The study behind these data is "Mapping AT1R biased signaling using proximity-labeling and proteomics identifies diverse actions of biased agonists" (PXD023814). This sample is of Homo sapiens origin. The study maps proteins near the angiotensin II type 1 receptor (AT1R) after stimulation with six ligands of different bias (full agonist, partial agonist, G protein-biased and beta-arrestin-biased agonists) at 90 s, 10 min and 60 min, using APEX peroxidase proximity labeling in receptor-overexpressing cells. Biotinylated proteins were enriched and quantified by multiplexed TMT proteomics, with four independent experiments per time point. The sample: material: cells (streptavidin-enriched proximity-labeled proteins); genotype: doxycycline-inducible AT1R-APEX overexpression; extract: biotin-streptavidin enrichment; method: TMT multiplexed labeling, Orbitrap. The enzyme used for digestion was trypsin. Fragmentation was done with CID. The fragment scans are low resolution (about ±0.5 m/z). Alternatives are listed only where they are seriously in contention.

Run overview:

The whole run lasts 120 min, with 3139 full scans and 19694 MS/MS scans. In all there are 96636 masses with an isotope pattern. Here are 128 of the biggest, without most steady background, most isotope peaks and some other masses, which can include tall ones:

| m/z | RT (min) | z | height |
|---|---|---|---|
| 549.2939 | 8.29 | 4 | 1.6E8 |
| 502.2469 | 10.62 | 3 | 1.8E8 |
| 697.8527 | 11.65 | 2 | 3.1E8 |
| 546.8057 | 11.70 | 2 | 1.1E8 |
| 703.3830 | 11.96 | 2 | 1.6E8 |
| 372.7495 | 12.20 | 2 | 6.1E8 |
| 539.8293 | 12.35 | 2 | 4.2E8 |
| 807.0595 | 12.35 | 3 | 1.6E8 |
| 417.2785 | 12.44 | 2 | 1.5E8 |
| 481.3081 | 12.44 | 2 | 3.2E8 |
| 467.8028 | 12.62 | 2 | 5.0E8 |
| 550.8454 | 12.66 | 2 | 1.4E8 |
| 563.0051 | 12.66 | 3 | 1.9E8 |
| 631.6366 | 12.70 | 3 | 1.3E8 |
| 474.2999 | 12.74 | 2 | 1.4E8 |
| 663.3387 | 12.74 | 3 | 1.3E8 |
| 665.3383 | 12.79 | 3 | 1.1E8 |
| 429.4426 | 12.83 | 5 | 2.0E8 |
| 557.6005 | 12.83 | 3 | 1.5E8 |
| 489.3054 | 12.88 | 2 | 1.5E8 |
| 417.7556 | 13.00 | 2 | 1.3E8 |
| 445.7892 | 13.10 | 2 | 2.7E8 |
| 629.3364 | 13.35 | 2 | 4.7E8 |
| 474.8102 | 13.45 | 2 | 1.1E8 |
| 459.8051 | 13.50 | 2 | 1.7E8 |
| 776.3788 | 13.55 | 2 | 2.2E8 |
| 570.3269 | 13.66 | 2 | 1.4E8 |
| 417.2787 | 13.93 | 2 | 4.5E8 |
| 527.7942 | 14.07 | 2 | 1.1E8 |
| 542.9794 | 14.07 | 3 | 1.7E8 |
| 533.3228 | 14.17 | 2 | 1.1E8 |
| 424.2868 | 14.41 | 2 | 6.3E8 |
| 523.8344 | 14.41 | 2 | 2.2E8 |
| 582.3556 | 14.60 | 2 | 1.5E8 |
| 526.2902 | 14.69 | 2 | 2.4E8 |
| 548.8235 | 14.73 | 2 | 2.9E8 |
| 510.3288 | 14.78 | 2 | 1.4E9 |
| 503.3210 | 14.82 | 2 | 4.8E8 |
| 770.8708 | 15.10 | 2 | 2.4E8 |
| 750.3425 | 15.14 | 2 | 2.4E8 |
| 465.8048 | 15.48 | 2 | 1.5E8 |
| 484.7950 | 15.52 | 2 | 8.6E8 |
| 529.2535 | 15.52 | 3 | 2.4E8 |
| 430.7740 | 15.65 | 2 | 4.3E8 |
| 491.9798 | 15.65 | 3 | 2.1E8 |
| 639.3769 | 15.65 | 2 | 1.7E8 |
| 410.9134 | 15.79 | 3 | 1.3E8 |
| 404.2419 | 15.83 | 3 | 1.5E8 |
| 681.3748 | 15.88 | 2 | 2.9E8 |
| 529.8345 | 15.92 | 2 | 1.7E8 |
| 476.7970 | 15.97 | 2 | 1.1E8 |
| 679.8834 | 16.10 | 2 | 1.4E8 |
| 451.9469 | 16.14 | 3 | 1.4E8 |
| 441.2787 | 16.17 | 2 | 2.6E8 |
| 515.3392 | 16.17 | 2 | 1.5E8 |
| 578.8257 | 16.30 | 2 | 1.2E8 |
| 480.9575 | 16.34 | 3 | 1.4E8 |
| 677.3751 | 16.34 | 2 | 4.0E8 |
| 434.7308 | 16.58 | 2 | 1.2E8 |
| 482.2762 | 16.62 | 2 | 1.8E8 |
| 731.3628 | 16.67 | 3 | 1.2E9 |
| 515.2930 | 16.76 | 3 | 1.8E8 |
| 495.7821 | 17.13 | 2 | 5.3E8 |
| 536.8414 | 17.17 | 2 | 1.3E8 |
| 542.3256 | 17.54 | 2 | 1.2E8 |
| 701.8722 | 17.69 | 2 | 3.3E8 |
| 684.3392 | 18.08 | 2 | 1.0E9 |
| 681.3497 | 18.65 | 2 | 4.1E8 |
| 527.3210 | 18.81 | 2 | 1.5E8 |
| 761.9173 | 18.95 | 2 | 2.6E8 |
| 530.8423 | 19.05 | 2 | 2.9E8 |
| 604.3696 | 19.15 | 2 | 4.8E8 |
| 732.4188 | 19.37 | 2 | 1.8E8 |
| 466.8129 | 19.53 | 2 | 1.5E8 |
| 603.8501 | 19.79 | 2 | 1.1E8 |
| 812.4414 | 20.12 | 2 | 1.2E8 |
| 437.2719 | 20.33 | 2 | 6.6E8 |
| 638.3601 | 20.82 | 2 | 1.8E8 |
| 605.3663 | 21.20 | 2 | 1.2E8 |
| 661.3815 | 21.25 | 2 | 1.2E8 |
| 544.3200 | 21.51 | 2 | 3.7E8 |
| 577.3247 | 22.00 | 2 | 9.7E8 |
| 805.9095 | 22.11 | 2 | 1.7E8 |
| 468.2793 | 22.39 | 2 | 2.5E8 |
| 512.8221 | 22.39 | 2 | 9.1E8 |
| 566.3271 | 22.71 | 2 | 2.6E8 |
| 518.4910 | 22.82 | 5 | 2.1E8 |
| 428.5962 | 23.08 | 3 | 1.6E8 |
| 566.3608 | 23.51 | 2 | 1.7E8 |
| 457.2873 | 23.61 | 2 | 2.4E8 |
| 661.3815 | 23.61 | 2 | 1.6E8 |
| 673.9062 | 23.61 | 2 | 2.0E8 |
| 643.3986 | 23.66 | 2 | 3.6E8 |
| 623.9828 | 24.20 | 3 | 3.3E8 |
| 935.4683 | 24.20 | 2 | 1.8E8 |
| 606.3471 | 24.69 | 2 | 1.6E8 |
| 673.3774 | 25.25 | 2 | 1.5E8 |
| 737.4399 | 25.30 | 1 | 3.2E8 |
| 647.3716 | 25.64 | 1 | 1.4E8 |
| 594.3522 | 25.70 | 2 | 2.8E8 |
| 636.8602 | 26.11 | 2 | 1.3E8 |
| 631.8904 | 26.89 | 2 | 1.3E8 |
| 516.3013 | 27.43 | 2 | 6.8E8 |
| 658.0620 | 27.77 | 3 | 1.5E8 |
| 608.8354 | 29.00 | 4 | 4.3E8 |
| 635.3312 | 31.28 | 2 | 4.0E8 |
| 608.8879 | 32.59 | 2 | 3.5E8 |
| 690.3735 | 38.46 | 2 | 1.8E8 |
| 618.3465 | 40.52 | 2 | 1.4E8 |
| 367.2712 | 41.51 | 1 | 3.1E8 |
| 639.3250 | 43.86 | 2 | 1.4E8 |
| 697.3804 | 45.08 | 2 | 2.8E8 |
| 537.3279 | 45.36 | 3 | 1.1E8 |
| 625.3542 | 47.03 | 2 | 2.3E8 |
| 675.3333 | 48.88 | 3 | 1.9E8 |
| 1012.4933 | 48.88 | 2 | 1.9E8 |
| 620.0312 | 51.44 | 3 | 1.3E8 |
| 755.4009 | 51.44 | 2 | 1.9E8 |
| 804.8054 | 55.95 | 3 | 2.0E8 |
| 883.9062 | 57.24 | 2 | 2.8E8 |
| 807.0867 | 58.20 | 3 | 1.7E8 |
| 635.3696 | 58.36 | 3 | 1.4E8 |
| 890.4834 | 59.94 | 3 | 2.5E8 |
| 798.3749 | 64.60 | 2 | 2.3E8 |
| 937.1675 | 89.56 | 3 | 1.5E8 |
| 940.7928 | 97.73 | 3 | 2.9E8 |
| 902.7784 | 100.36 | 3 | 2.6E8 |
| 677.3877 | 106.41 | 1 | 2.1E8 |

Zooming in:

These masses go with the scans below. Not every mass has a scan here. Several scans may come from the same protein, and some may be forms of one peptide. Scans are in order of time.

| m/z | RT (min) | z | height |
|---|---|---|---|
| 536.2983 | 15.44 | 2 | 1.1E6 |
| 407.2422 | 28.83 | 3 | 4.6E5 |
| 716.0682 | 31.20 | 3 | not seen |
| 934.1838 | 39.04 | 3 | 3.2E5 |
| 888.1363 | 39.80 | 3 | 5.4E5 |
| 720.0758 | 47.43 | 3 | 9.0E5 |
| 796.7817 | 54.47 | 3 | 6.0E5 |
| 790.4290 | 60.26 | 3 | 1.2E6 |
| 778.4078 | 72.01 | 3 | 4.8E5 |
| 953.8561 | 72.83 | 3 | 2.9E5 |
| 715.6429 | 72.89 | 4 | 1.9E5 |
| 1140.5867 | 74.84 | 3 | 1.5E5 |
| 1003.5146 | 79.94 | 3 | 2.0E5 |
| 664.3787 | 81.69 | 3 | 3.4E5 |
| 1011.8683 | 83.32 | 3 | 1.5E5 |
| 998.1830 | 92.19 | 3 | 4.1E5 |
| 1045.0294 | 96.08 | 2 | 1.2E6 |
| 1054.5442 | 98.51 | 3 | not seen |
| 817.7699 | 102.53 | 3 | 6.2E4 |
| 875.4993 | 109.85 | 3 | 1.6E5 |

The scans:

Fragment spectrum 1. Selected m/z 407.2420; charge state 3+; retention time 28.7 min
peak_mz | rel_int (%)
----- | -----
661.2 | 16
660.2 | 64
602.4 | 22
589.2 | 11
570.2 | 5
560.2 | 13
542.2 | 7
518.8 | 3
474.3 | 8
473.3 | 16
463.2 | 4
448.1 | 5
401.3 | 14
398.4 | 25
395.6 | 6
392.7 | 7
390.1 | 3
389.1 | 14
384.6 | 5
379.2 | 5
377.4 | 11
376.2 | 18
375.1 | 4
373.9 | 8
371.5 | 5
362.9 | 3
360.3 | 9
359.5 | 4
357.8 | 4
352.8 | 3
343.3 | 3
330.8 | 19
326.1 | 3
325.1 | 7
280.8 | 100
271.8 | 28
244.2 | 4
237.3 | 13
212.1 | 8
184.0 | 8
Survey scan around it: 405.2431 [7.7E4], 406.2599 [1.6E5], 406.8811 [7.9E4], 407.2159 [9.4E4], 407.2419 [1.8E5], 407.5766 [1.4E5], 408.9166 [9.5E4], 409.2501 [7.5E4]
Hits: {"[TMT6plex]-M[Oxidation]PSSVPK[TMT6plex]": "toss-up, 50%", "[TMT6plex]-MDLAPSK[TMT6plex]": "long shot, 15%", "[TMT6plex]-M[Oxidation]PSVSPK[TMT6plex]": "long shot, 10%"}
Protein: Putative protein SPATA31J1 (SPATA31J1, A6NFR6) (or a close relative), if the peptide is right
Fragment assignments (best match): 376.2: y1, 473.3: y2, 401.3: prec-H2O+++, 237.3: y2++, 373.9: y5++

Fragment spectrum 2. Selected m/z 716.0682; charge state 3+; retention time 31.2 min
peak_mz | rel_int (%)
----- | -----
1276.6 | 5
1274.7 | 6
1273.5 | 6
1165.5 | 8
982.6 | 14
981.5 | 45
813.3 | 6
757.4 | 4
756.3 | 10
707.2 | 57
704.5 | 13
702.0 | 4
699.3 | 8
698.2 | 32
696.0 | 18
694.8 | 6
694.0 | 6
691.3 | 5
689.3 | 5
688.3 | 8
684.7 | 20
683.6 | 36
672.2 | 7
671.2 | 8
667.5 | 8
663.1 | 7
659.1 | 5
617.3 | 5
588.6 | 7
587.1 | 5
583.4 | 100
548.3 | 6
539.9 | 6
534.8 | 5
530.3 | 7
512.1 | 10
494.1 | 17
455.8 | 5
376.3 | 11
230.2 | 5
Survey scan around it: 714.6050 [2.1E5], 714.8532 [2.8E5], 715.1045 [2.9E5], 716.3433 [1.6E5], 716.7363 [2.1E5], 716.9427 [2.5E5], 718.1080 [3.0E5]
Hits: {"[TMT6plex]-TNPTIGPAPPPQGPTDK[TMT6plex]": "very likely, 90%"}
Protein: SLIT-ROBO Rho GTPase-activating protein 1 (SRGAP1, Q7Z6B7)
Fragment assignments: 583.4: y9++, 981.5: b8, 696.0: y12++, 982.6: b8 iso1, 376.3: y1, 756.3: b5, 671.2: y4-H2O, 667.5: y11++, 1165.5: y9, 813.3: b6, 539.9: b9++, 534.8: y8++, 757.4: b5 iso1

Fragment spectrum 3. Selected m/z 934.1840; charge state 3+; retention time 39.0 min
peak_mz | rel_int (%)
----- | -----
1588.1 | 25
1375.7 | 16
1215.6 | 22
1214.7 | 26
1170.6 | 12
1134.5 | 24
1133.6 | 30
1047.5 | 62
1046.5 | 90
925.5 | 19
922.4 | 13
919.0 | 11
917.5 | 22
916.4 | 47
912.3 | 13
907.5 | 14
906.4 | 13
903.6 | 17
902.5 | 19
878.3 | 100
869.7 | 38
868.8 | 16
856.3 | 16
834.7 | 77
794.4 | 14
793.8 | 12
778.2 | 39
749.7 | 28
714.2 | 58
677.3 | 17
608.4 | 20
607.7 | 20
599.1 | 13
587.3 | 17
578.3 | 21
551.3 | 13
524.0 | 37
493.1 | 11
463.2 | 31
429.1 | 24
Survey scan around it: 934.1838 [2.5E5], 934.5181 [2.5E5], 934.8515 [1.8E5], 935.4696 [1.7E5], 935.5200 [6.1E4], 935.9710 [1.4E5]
Hits: {"[TMT6plex]-K[TMT6plex]PGDASSLPDAGLSPGSQVDSK[TMT6plex]": "near certain, 99%"}
Protein: Unconventional myosin-IXb (MYO9B, Q13459)
Fragment assignments: 878.3: b14++, 1046.5: y8, 834.7: b13++, 1047.5: y8 iso1, 714.2: b10++, 778.2: b12++, 524.0: y8++, 463.2: y2, 1133.6: y9, 749.7: b11++, 1214.7: b8, 1134.5: y9 iso1, 1215.6: b8 iso1, 578.3: y3, 607.7: b8++, 587.3: b1, 677.3: y4, 856.3: b4, 551.3: b7++, 793.8: y14++

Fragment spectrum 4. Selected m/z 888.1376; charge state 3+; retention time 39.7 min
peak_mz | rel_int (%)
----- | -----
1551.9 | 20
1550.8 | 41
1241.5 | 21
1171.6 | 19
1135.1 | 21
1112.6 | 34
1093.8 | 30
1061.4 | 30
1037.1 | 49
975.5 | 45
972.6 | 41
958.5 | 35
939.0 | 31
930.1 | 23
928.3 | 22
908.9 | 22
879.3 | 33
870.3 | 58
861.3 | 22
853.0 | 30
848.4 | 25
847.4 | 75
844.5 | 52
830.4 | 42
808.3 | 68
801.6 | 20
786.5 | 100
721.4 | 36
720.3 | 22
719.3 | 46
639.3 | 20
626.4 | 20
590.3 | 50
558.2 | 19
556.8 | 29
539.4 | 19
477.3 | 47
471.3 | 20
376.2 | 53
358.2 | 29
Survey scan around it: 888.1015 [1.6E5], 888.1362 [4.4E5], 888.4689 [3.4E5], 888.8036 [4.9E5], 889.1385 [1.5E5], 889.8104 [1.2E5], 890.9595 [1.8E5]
Hits: {"[TMT6plex]-QISYSPGVC[Carbamidomethyl]SIEHQQEITK[TMT6plex]": "near certain, 99%"}
Protein: Serine/threonine-protein kinase MRCK alpha (CDC42BPA, Q5VT25)
Fragment assignments: 847.4: y5, 808.3: b5, 376.2: y1, 844.5: b13++, 590.3: y3, 1037.1: b16++, 477.3: y2, 719.3: y4, 975.5: y6, 830.4: y5-NH3, 1550.8: b12, 972.6: b15++, 721.4: b4 or y10++, 1112.6: y7, 879.3: y13++, 1093.8: b17++, 1061.4: b8, 358.2: b1, 556.8: y7++, 848.4: y5 iso1, 928.3: y14++, 720.3: y4 iso1, 908.9: b14++, 1241.5: y8, 1135.1: b18-H2O++, 471.3: b2, 801.6: y11++, 1551.9: b12 iso1, 558.2: b3

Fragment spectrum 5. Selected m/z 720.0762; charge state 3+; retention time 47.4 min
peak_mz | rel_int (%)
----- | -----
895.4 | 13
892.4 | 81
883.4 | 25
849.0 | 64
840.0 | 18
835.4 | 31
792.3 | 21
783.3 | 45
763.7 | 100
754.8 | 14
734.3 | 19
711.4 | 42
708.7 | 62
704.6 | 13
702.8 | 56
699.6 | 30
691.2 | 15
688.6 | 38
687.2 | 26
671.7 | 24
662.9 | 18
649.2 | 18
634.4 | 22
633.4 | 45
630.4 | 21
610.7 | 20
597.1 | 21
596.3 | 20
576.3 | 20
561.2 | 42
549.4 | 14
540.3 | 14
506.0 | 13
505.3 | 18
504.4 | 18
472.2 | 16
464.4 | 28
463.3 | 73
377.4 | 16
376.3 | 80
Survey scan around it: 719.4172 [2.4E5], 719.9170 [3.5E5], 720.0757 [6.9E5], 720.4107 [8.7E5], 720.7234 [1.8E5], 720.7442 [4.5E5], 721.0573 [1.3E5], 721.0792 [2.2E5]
Hits: {"[TMT6plex]-EASLGPPGASLSQTGLSK[TMT6plex]": "very likely, 90%"}
Protein: Semaphorin-6A (SEMA6A, Q9H2E6)
Fragment assignments: 763.7: b14++, 892.4: b17++, 376.3: y1, 463.3: y2, 633.4: y4, 464.4: y2 iso1, 634.4: y4 iso1, 630.4: b4, 576.3: y3, 610.7: y10++, 596.3: b11-H2O++, 734.3: y5, 377.4: y1 iso1

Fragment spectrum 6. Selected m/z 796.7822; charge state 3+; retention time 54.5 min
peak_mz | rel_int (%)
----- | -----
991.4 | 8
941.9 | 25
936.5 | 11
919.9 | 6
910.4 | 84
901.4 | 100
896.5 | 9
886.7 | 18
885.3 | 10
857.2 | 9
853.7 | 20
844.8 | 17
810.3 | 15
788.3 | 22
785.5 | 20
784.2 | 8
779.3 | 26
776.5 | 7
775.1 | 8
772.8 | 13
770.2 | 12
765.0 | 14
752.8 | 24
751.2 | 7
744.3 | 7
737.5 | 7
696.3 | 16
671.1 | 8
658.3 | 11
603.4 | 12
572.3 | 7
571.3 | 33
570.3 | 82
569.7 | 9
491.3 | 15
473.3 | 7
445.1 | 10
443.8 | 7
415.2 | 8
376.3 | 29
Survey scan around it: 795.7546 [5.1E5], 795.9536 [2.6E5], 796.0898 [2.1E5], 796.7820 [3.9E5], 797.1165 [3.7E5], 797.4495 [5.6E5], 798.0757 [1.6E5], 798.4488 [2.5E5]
Hits: {"[TMT6plex]-SPNHGVNLVENLDSLPPK[TMT6plex]": "near certain, 98%"}
Protein: Semaphorin-6A (SEMA6A, Q9H2E6)
Fragment assignments: 901.4: b15-H2O++ or b15-NH3++, 910.4: b15++, 570.3: y3, 571.3: y3 iso1, 376.3: y1, 752.8: b12++, 853.7: b14++ or y14-H2O++, 696.3: b11++, 810.3: b13++, 770.2: y5, 885.3: y6, 784.2: y12++, 671.1: y10++, 473.3: y2

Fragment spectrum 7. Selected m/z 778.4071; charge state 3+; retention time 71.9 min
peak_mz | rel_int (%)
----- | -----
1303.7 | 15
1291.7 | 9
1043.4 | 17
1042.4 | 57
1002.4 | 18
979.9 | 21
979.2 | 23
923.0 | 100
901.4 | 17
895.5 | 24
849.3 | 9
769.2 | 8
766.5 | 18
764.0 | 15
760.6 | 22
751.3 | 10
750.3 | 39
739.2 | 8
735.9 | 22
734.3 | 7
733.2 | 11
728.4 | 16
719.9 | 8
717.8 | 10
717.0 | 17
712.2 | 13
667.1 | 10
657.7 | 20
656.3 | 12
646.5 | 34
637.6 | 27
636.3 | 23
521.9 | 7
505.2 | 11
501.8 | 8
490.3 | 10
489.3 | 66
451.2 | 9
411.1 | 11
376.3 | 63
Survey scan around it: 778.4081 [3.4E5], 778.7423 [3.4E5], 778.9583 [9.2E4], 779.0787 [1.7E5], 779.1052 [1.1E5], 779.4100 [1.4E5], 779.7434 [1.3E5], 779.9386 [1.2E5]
Hits: {"[TMT6plex]-YATSNEFPDDTLNFIK[TMT6plex]": "very likely, 90%"}
Protein: Semaphorin-6A (SEMA6A, Q9H2E6)
Fragment assignments: 923.0: b14++, 489.3: y2, 376.3: y1, 1042.4: b7, 750.3: y4, 646.5: y9++, 895.5: b6, 636.3: y3, 979.2: b15++, 735.9: b11++, 766.5: b5, 1043.4: b7 iso1, 751.3: y4 iso1, 490.3: y2 iso1, 849.3: b13++, 1291.7: y9, 719.9: y10++, 521.9: b7++

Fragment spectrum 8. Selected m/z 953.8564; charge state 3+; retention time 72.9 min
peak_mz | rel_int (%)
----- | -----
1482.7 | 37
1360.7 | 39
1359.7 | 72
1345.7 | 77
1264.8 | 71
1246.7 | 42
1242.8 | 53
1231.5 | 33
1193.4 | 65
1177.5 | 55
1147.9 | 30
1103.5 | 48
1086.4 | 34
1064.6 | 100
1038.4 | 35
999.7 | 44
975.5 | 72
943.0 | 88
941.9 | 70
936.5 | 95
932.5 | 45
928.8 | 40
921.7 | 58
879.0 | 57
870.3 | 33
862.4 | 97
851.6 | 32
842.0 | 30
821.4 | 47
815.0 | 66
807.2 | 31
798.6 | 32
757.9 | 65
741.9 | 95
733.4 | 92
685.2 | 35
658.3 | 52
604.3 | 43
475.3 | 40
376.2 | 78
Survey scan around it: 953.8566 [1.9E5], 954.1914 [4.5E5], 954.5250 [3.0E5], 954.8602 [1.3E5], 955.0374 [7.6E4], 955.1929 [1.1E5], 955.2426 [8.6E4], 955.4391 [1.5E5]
Hits: {"[TMT6plex]-LTTLYENLSIHNQQLEEEVK[TMT6plex]": "near certain, 99%"}
Protein: Serine/threonine-protein kinase MRCK alpha (CDC42BPA, Q5VT25)
Fragment assignments: 1064.6: b7, 862.4: y5, 741.9: y10++, 733.4: y4, 943.0: b14++, 376.2: y1, 1345.7: y9, 975.5: y6, 815.0: b12++, 1193.4: b18++, 757.9: b11++, 879.0: b13++, 1177.5: b8, 1242.8: b19++, 658.3: b4, 1103.5: y7, 821.4: b5, 932.5: b6-H2O, 999.7: b15++, 604.3: y3, 475.3: y2, 1482.7: y10, 1231.5: y8, 798.6: y11++, 842.0: y12++

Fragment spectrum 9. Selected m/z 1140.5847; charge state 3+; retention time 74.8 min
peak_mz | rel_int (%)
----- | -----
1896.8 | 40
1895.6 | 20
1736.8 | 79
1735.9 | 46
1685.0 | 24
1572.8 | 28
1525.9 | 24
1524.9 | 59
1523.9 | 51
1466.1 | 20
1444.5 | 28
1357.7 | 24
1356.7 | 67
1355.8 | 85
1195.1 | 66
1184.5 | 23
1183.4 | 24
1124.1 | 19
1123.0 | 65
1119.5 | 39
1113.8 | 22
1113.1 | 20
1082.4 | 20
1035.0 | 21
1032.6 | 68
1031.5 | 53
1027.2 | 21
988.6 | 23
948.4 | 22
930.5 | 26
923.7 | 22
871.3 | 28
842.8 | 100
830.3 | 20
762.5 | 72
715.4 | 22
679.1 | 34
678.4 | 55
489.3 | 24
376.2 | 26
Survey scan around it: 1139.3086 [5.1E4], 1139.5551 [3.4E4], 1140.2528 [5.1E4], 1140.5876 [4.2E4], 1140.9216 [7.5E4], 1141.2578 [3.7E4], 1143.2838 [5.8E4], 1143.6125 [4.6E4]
Hits: {"[TMT6plex]-LLEGDGGPNTGGM[Oxidation]GAYC[Carbamidomethyl]PAPQVSNDLLLK[TMT6plex] at M+1": "likely, 80%"}
Protein: Trifunctional purine biosynthetic protein adenosine-3 (GART, P22102), if the peptide is right
Fragment assignments: 842.8: y13++, 1355.8: y10, 762.5: y12++, 1032.6: b19++, 1356.7: y10 iso1, 1524.9: y12 iso1, 678.4: y10++, 1031.5: y7, 1523.9: y12, 1735.9: b16, 871.3: b7, 1444.5: b13, 1572.8: b15, 376.2: y1, 1183.4: b10, 489.3: y2, 715.4: y4, 923.7: y14++, 948.4: b17++, 1895.6: b17, 1082.4: b9, 830.3: y5, 1466.1: b27++

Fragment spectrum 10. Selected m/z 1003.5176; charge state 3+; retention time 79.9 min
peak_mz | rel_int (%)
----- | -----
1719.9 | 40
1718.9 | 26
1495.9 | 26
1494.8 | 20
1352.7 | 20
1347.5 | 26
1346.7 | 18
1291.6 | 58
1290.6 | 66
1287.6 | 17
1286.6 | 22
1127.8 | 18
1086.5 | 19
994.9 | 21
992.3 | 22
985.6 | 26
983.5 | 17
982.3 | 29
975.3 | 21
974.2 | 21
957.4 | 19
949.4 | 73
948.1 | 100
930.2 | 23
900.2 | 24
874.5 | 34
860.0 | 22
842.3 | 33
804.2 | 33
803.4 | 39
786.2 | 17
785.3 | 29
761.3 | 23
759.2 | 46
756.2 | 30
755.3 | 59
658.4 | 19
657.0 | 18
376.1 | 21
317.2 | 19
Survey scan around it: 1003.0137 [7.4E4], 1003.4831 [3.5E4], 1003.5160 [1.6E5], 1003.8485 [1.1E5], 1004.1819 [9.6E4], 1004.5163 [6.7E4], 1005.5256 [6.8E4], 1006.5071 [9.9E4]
Hits: {"[TMT6plex]-EAQVQYPLQTFAIGM[Oxidation]EDSPDLLAAR": "near certain, 99%"}
Protein: Asparagine synthetase [glutamine-hydrolyzing] (ASNS, P08243)
Fragment assignments: 948.1: b6, 1290.6: y12 or y23++, 755.3: y7, 803.4: b12++, 842.3: y8, 756.2: y7 iso1, 785.3: b5, 982.3: y18++, 1718.9: b13, 1286.6: b9, 860.0: b13++, 957.4: y9, 658.4: y6, 317.2: y3, 1086.5: y10, 1127.8: b18++, 657.0: b4, 1346.7: b22++, 786.2: b5 iso1, 1287.6: b9 iso1

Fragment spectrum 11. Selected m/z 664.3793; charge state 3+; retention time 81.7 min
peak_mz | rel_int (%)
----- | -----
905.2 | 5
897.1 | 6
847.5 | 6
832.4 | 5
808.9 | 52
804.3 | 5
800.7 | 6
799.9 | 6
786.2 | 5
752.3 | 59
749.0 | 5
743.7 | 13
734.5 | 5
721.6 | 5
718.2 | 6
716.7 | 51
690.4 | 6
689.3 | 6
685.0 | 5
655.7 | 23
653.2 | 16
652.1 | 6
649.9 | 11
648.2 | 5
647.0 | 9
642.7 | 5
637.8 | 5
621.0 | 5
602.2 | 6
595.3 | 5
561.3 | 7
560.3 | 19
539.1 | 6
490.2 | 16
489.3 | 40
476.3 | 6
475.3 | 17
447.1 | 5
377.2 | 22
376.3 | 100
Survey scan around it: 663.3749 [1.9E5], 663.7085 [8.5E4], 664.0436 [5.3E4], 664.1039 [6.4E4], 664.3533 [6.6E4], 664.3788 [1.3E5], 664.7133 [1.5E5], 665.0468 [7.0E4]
Hits: {"[TMT6plex]-QFAAALEDLNEAIK[TMT6plex]": "near certain, 99%"}
Protein: Protein TANC2 (TANC2, Q9HCD6)
Fragment assignments: 376.3: y1, 752.3: b12++, 808.9: b13++, 716.7: b11++, 489.3: y2, 377.2: y1 iso1, 560.3: y3, 490.2: y2 iso1, 743.7: y12++, 561.3: y3 iso1, 689.3: y4, 718.2: b5

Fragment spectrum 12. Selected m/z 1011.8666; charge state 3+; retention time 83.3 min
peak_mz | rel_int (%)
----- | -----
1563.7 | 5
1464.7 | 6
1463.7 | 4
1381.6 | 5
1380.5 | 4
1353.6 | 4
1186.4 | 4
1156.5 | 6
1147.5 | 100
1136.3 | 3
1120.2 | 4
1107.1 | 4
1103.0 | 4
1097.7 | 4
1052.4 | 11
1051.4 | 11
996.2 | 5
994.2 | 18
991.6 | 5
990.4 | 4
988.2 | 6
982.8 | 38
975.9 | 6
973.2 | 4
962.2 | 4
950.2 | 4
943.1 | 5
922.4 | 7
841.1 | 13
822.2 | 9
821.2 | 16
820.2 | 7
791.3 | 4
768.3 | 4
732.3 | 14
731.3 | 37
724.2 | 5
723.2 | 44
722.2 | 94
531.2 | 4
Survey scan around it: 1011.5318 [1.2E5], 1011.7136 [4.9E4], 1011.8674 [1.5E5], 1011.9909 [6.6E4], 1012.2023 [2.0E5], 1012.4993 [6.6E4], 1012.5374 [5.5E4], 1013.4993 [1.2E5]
Hits: {"[TMT6plex]-TTVTVPNDGGPIEAVSTIETVPYWTR at M+1": "very likely, 90%"}
Protein: Rac GTPase-activating protein 1 (RACGAP1, Q9H0H5)
Fragment assignments: 722.2: y5, 723.2: y5 iso1, 731.3: b5, 821.2: y6, 732.3: b5 iso1, 841.1: b15++, 1051.4: y8, 822.2: y6 iso1, 922.4: y7, 991.6: b18++, 1563.7: b14-H2O, 1381.6: b12, 531.2: b3, 1103.0: y20++, 1353.6: a12, 791.3: b14++

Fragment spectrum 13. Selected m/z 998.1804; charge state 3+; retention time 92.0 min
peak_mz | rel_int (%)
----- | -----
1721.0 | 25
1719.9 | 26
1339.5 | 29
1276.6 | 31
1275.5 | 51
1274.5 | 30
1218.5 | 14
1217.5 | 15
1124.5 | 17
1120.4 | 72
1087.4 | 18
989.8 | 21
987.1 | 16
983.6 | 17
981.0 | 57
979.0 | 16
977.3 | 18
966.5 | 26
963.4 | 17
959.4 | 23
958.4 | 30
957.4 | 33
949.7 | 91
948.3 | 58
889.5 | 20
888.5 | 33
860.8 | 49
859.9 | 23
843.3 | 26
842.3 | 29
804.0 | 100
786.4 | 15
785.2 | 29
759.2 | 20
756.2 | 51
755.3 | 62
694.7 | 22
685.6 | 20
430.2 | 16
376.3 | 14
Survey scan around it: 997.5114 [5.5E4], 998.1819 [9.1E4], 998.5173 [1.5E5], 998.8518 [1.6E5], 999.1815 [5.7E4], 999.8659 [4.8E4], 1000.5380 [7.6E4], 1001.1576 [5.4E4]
Compared with scan 10, this peptide measures about 16.01 Da lighter. The peaks in common include scan 10's b5, b6, b13++, y7, y8 and y9.
Hits: {"[TMT6plex]-EAQVQYPLQTFAIGMEDSPDLLAAR": "very likely, 90%"}
Protein: Asparagine synthetase [glutamine-hydrolyzing] (ASNS, P08243)
Fragment assignments: 755.3: y7, 948.3: b6, 888.5: b14++, 957.4: y9, 1274.5: y12, 842.3: y8, 785.2: b5, 859.9: b13++, 694.7: y13++ or b10++, 430.2: y4, 786.4: b5 iso1, 1217.5: y11

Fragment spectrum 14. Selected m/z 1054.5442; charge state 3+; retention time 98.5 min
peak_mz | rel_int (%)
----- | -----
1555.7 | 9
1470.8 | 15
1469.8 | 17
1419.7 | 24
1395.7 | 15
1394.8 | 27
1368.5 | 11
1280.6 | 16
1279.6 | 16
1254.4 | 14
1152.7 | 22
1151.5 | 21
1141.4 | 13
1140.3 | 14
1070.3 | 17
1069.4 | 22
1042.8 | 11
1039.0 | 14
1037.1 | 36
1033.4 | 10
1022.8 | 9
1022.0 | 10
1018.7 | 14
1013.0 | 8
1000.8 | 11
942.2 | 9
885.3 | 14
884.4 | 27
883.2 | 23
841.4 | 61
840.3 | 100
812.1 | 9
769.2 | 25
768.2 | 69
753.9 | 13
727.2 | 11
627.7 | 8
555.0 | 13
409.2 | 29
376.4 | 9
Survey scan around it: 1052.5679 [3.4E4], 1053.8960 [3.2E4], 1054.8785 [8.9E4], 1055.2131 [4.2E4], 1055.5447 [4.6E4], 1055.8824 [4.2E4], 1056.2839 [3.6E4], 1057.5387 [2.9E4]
Hits: {"[TMT6plex]-LPDTALPTLQN[Deamidated]GAAVTDLAWDPFDPHR": "very likely, 90%"}
Protein: Coronin-7 (CORO7, P57737)
Fragment assignments: 840.3: b6, 768.2: y6, 841.4: b6 iso1, 409.2: y3, 1394.8: b11, 884.4: y16++, 769.2: y6 iso1, 883.2: y7, 1069.4: y8, 1151.5: b9, 1469.8: y12, 1070.3: y8 iso1, 1279.6: b10, 1280.6: b10 iso1, 1395.7: b11 iso1, 1470.8: y12 iso1, 1140.3: y9, 555.0: b3, 727.2: b5, 1368.5: y11, 942.2: y17++

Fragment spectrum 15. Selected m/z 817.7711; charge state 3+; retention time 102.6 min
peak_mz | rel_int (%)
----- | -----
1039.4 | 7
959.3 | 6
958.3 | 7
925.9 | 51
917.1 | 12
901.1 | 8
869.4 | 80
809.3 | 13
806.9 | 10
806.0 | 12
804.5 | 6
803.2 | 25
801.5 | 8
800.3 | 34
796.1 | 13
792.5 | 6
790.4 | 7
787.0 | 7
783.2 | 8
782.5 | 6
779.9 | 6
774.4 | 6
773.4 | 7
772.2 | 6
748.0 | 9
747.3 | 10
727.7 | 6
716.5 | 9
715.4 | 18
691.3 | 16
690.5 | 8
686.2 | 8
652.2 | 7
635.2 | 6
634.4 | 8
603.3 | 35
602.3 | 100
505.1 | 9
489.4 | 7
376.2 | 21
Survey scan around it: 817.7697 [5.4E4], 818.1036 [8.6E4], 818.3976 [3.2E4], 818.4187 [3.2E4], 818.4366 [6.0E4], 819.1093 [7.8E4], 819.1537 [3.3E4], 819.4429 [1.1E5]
Hits: {"[TMT6plex]-C[Carbamidomethyl]EMLFEDLLLNEIPEK[TMT6plex]": "very likely, 90%"}
Protein: Protein odr-4 homolog (ODR4, Q5SWX8)
Fragment assignments: 602.3: y3, 869.4: b12++, 925.9: b13++, 603.3: y3 iso1, 376.2: y1, 715.4: y4, 691.3: b9++, 747.3: b10++, 716.5: y4 iso1, 505.1: y2, 634.4: b8++, 1039.4: b6, 804.5: b11++

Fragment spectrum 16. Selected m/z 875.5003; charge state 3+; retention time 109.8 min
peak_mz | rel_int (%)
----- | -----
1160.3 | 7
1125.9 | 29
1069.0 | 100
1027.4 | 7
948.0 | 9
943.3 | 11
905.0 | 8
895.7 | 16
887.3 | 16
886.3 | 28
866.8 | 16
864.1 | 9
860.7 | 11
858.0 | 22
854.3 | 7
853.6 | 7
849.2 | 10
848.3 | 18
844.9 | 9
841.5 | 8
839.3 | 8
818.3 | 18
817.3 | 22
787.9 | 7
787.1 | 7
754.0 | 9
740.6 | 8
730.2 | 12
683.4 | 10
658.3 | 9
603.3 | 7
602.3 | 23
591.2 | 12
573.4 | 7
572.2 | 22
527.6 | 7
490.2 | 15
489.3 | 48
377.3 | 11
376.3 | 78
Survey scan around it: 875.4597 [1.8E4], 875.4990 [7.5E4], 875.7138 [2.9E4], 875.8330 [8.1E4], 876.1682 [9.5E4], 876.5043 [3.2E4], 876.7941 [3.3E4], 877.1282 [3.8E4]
Hits: {"[TMT6plex]-EEGLEVGPPEVLDTLSQLLK[TMT6plex]": "near certain, 99%"}
Protein: Unconventional myosin-IXb (MYO9B, Q13459)
Fragment assignments: 1069.0: y18++, 376.3: y1, 489.3: y2, 886.3: b6, 602.3: y3, 817.3: y5, 848.3: b14++, 887.3: b6 iso1, 490.2: y2 iso1, 730.2: y4, 943.3: b7, 377.3: y1 iso1, 683.4: b11++, 658.3: b4, 948.0: b16++, 841.5: y13++, 603.3: y3 iso1, 787.1: b5

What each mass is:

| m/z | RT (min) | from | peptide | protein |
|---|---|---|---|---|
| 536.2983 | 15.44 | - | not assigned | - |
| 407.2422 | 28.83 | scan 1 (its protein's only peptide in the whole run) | [TMT6plex]-M[Oxidation]PSSVPK[TMT6plex] (uncertain) | SPATA31J1 (or a close relative), if the peptide is right (rests on one peptide) |
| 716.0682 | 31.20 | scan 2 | [TMT6plex]-TNPTIGPAPPPQGPTDK[TMT6plex] | SRGAP1 |
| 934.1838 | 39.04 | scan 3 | [TMT6plex]-K[TMT6plex]PGDASSLPDAGLSPGSQVDSK[TMT6plex] | MYO9B |
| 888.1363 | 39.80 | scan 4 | [TMT6plex]-QISYSPGVC[Carbamidomethyl]SIEHQQEITK[TMT6plex] | CDC42BPA |
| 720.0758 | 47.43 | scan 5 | [TMT6plex]-EASLGPPGASLSQTGLSK[TMT6plex] | SEMA6A |
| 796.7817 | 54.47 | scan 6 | [TMT6plex]-SPNHGVNLVENLDSLPPK[TMT6plex] | SEMA6A |
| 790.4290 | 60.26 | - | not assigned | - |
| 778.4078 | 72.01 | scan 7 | [TMT6plex]-YATSNEFPDDTLNFIK[TMT6plex] | SEMA6A |
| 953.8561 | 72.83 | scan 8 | [TMT6plex]-LTTLYENLSIHNQQLEEEVK[TMT6plex] | CDC42BPA |
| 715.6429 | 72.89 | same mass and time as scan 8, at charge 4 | [TMT6plex]-LTTLYENLSIHNQQLEEEVK[TMT6plex] | CDC42BPA |
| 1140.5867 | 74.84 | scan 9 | [TMT6plex]-LLEGDGGPNTGGM[Oxidation]GAYC[Carbamidomethyl]PAPQVSNDLLLK[TMT6plex] at M+1 (uncertain) | GART, if the peptide is right |
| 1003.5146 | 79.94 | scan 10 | [TMT6plex]-EAQVQYPLQTFAIGM[Oxidation]EDSPDLLAAR | ASNS |
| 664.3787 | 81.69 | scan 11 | [TMT6plex]-QFAAALEDLNEAIK[TMT6plex] | TANC2 |
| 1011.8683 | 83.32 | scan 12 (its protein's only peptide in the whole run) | [TMT6plex]-TTVTVPNDGGPIEAVSTIETVPYWTR at M+1 | RACGAP1 (rests on one peptide) |
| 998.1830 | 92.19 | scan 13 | [TMT6plex]-EAQVQYPLQTFAIGMEDSPDLLAAR | ASNS |
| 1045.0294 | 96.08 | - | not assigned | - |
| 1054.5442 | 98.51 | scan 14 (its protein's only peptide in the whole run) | [TMT6plex]-LPDTALPTLQN[Deamidated]GAAVTDLAWDPFDPHR | CORO7 (rests on one peptide) |
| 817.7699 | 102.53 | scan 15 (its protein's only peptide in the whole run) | [TMT6plex]-C[Carbamidomethyl]EMLFEDLLLNEIPEK[TMT6plex] | ODR4 (rests on one peptide) |
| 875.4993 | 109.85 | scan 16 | [TMT6plex]-EEGLEVGPPEVLDTLSQLLK[TMT6plex] | MYO9B |

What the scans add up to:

- Scans 3 and 16: 2 peptides of Unconventional myosin-IXb (MYO9B, Q13459). These scans cover residues 424-443 and 1392-1413 of its 2157 residues.
- Scans 4 and 8: 2 peptides of Serine/threonine-protein kinase MRCK alpha (CDC42BPA, Q5VT25). These scans cover residues 670-688 and 786-805 of its 1732 residues.
- Scans 5, 6 and 7: 3 peptides of Semaphorin-6A (SEMA6A, Q9H2E6). These scans cover residues 378-393, 863-880 and 885-902 of its 1030 residues.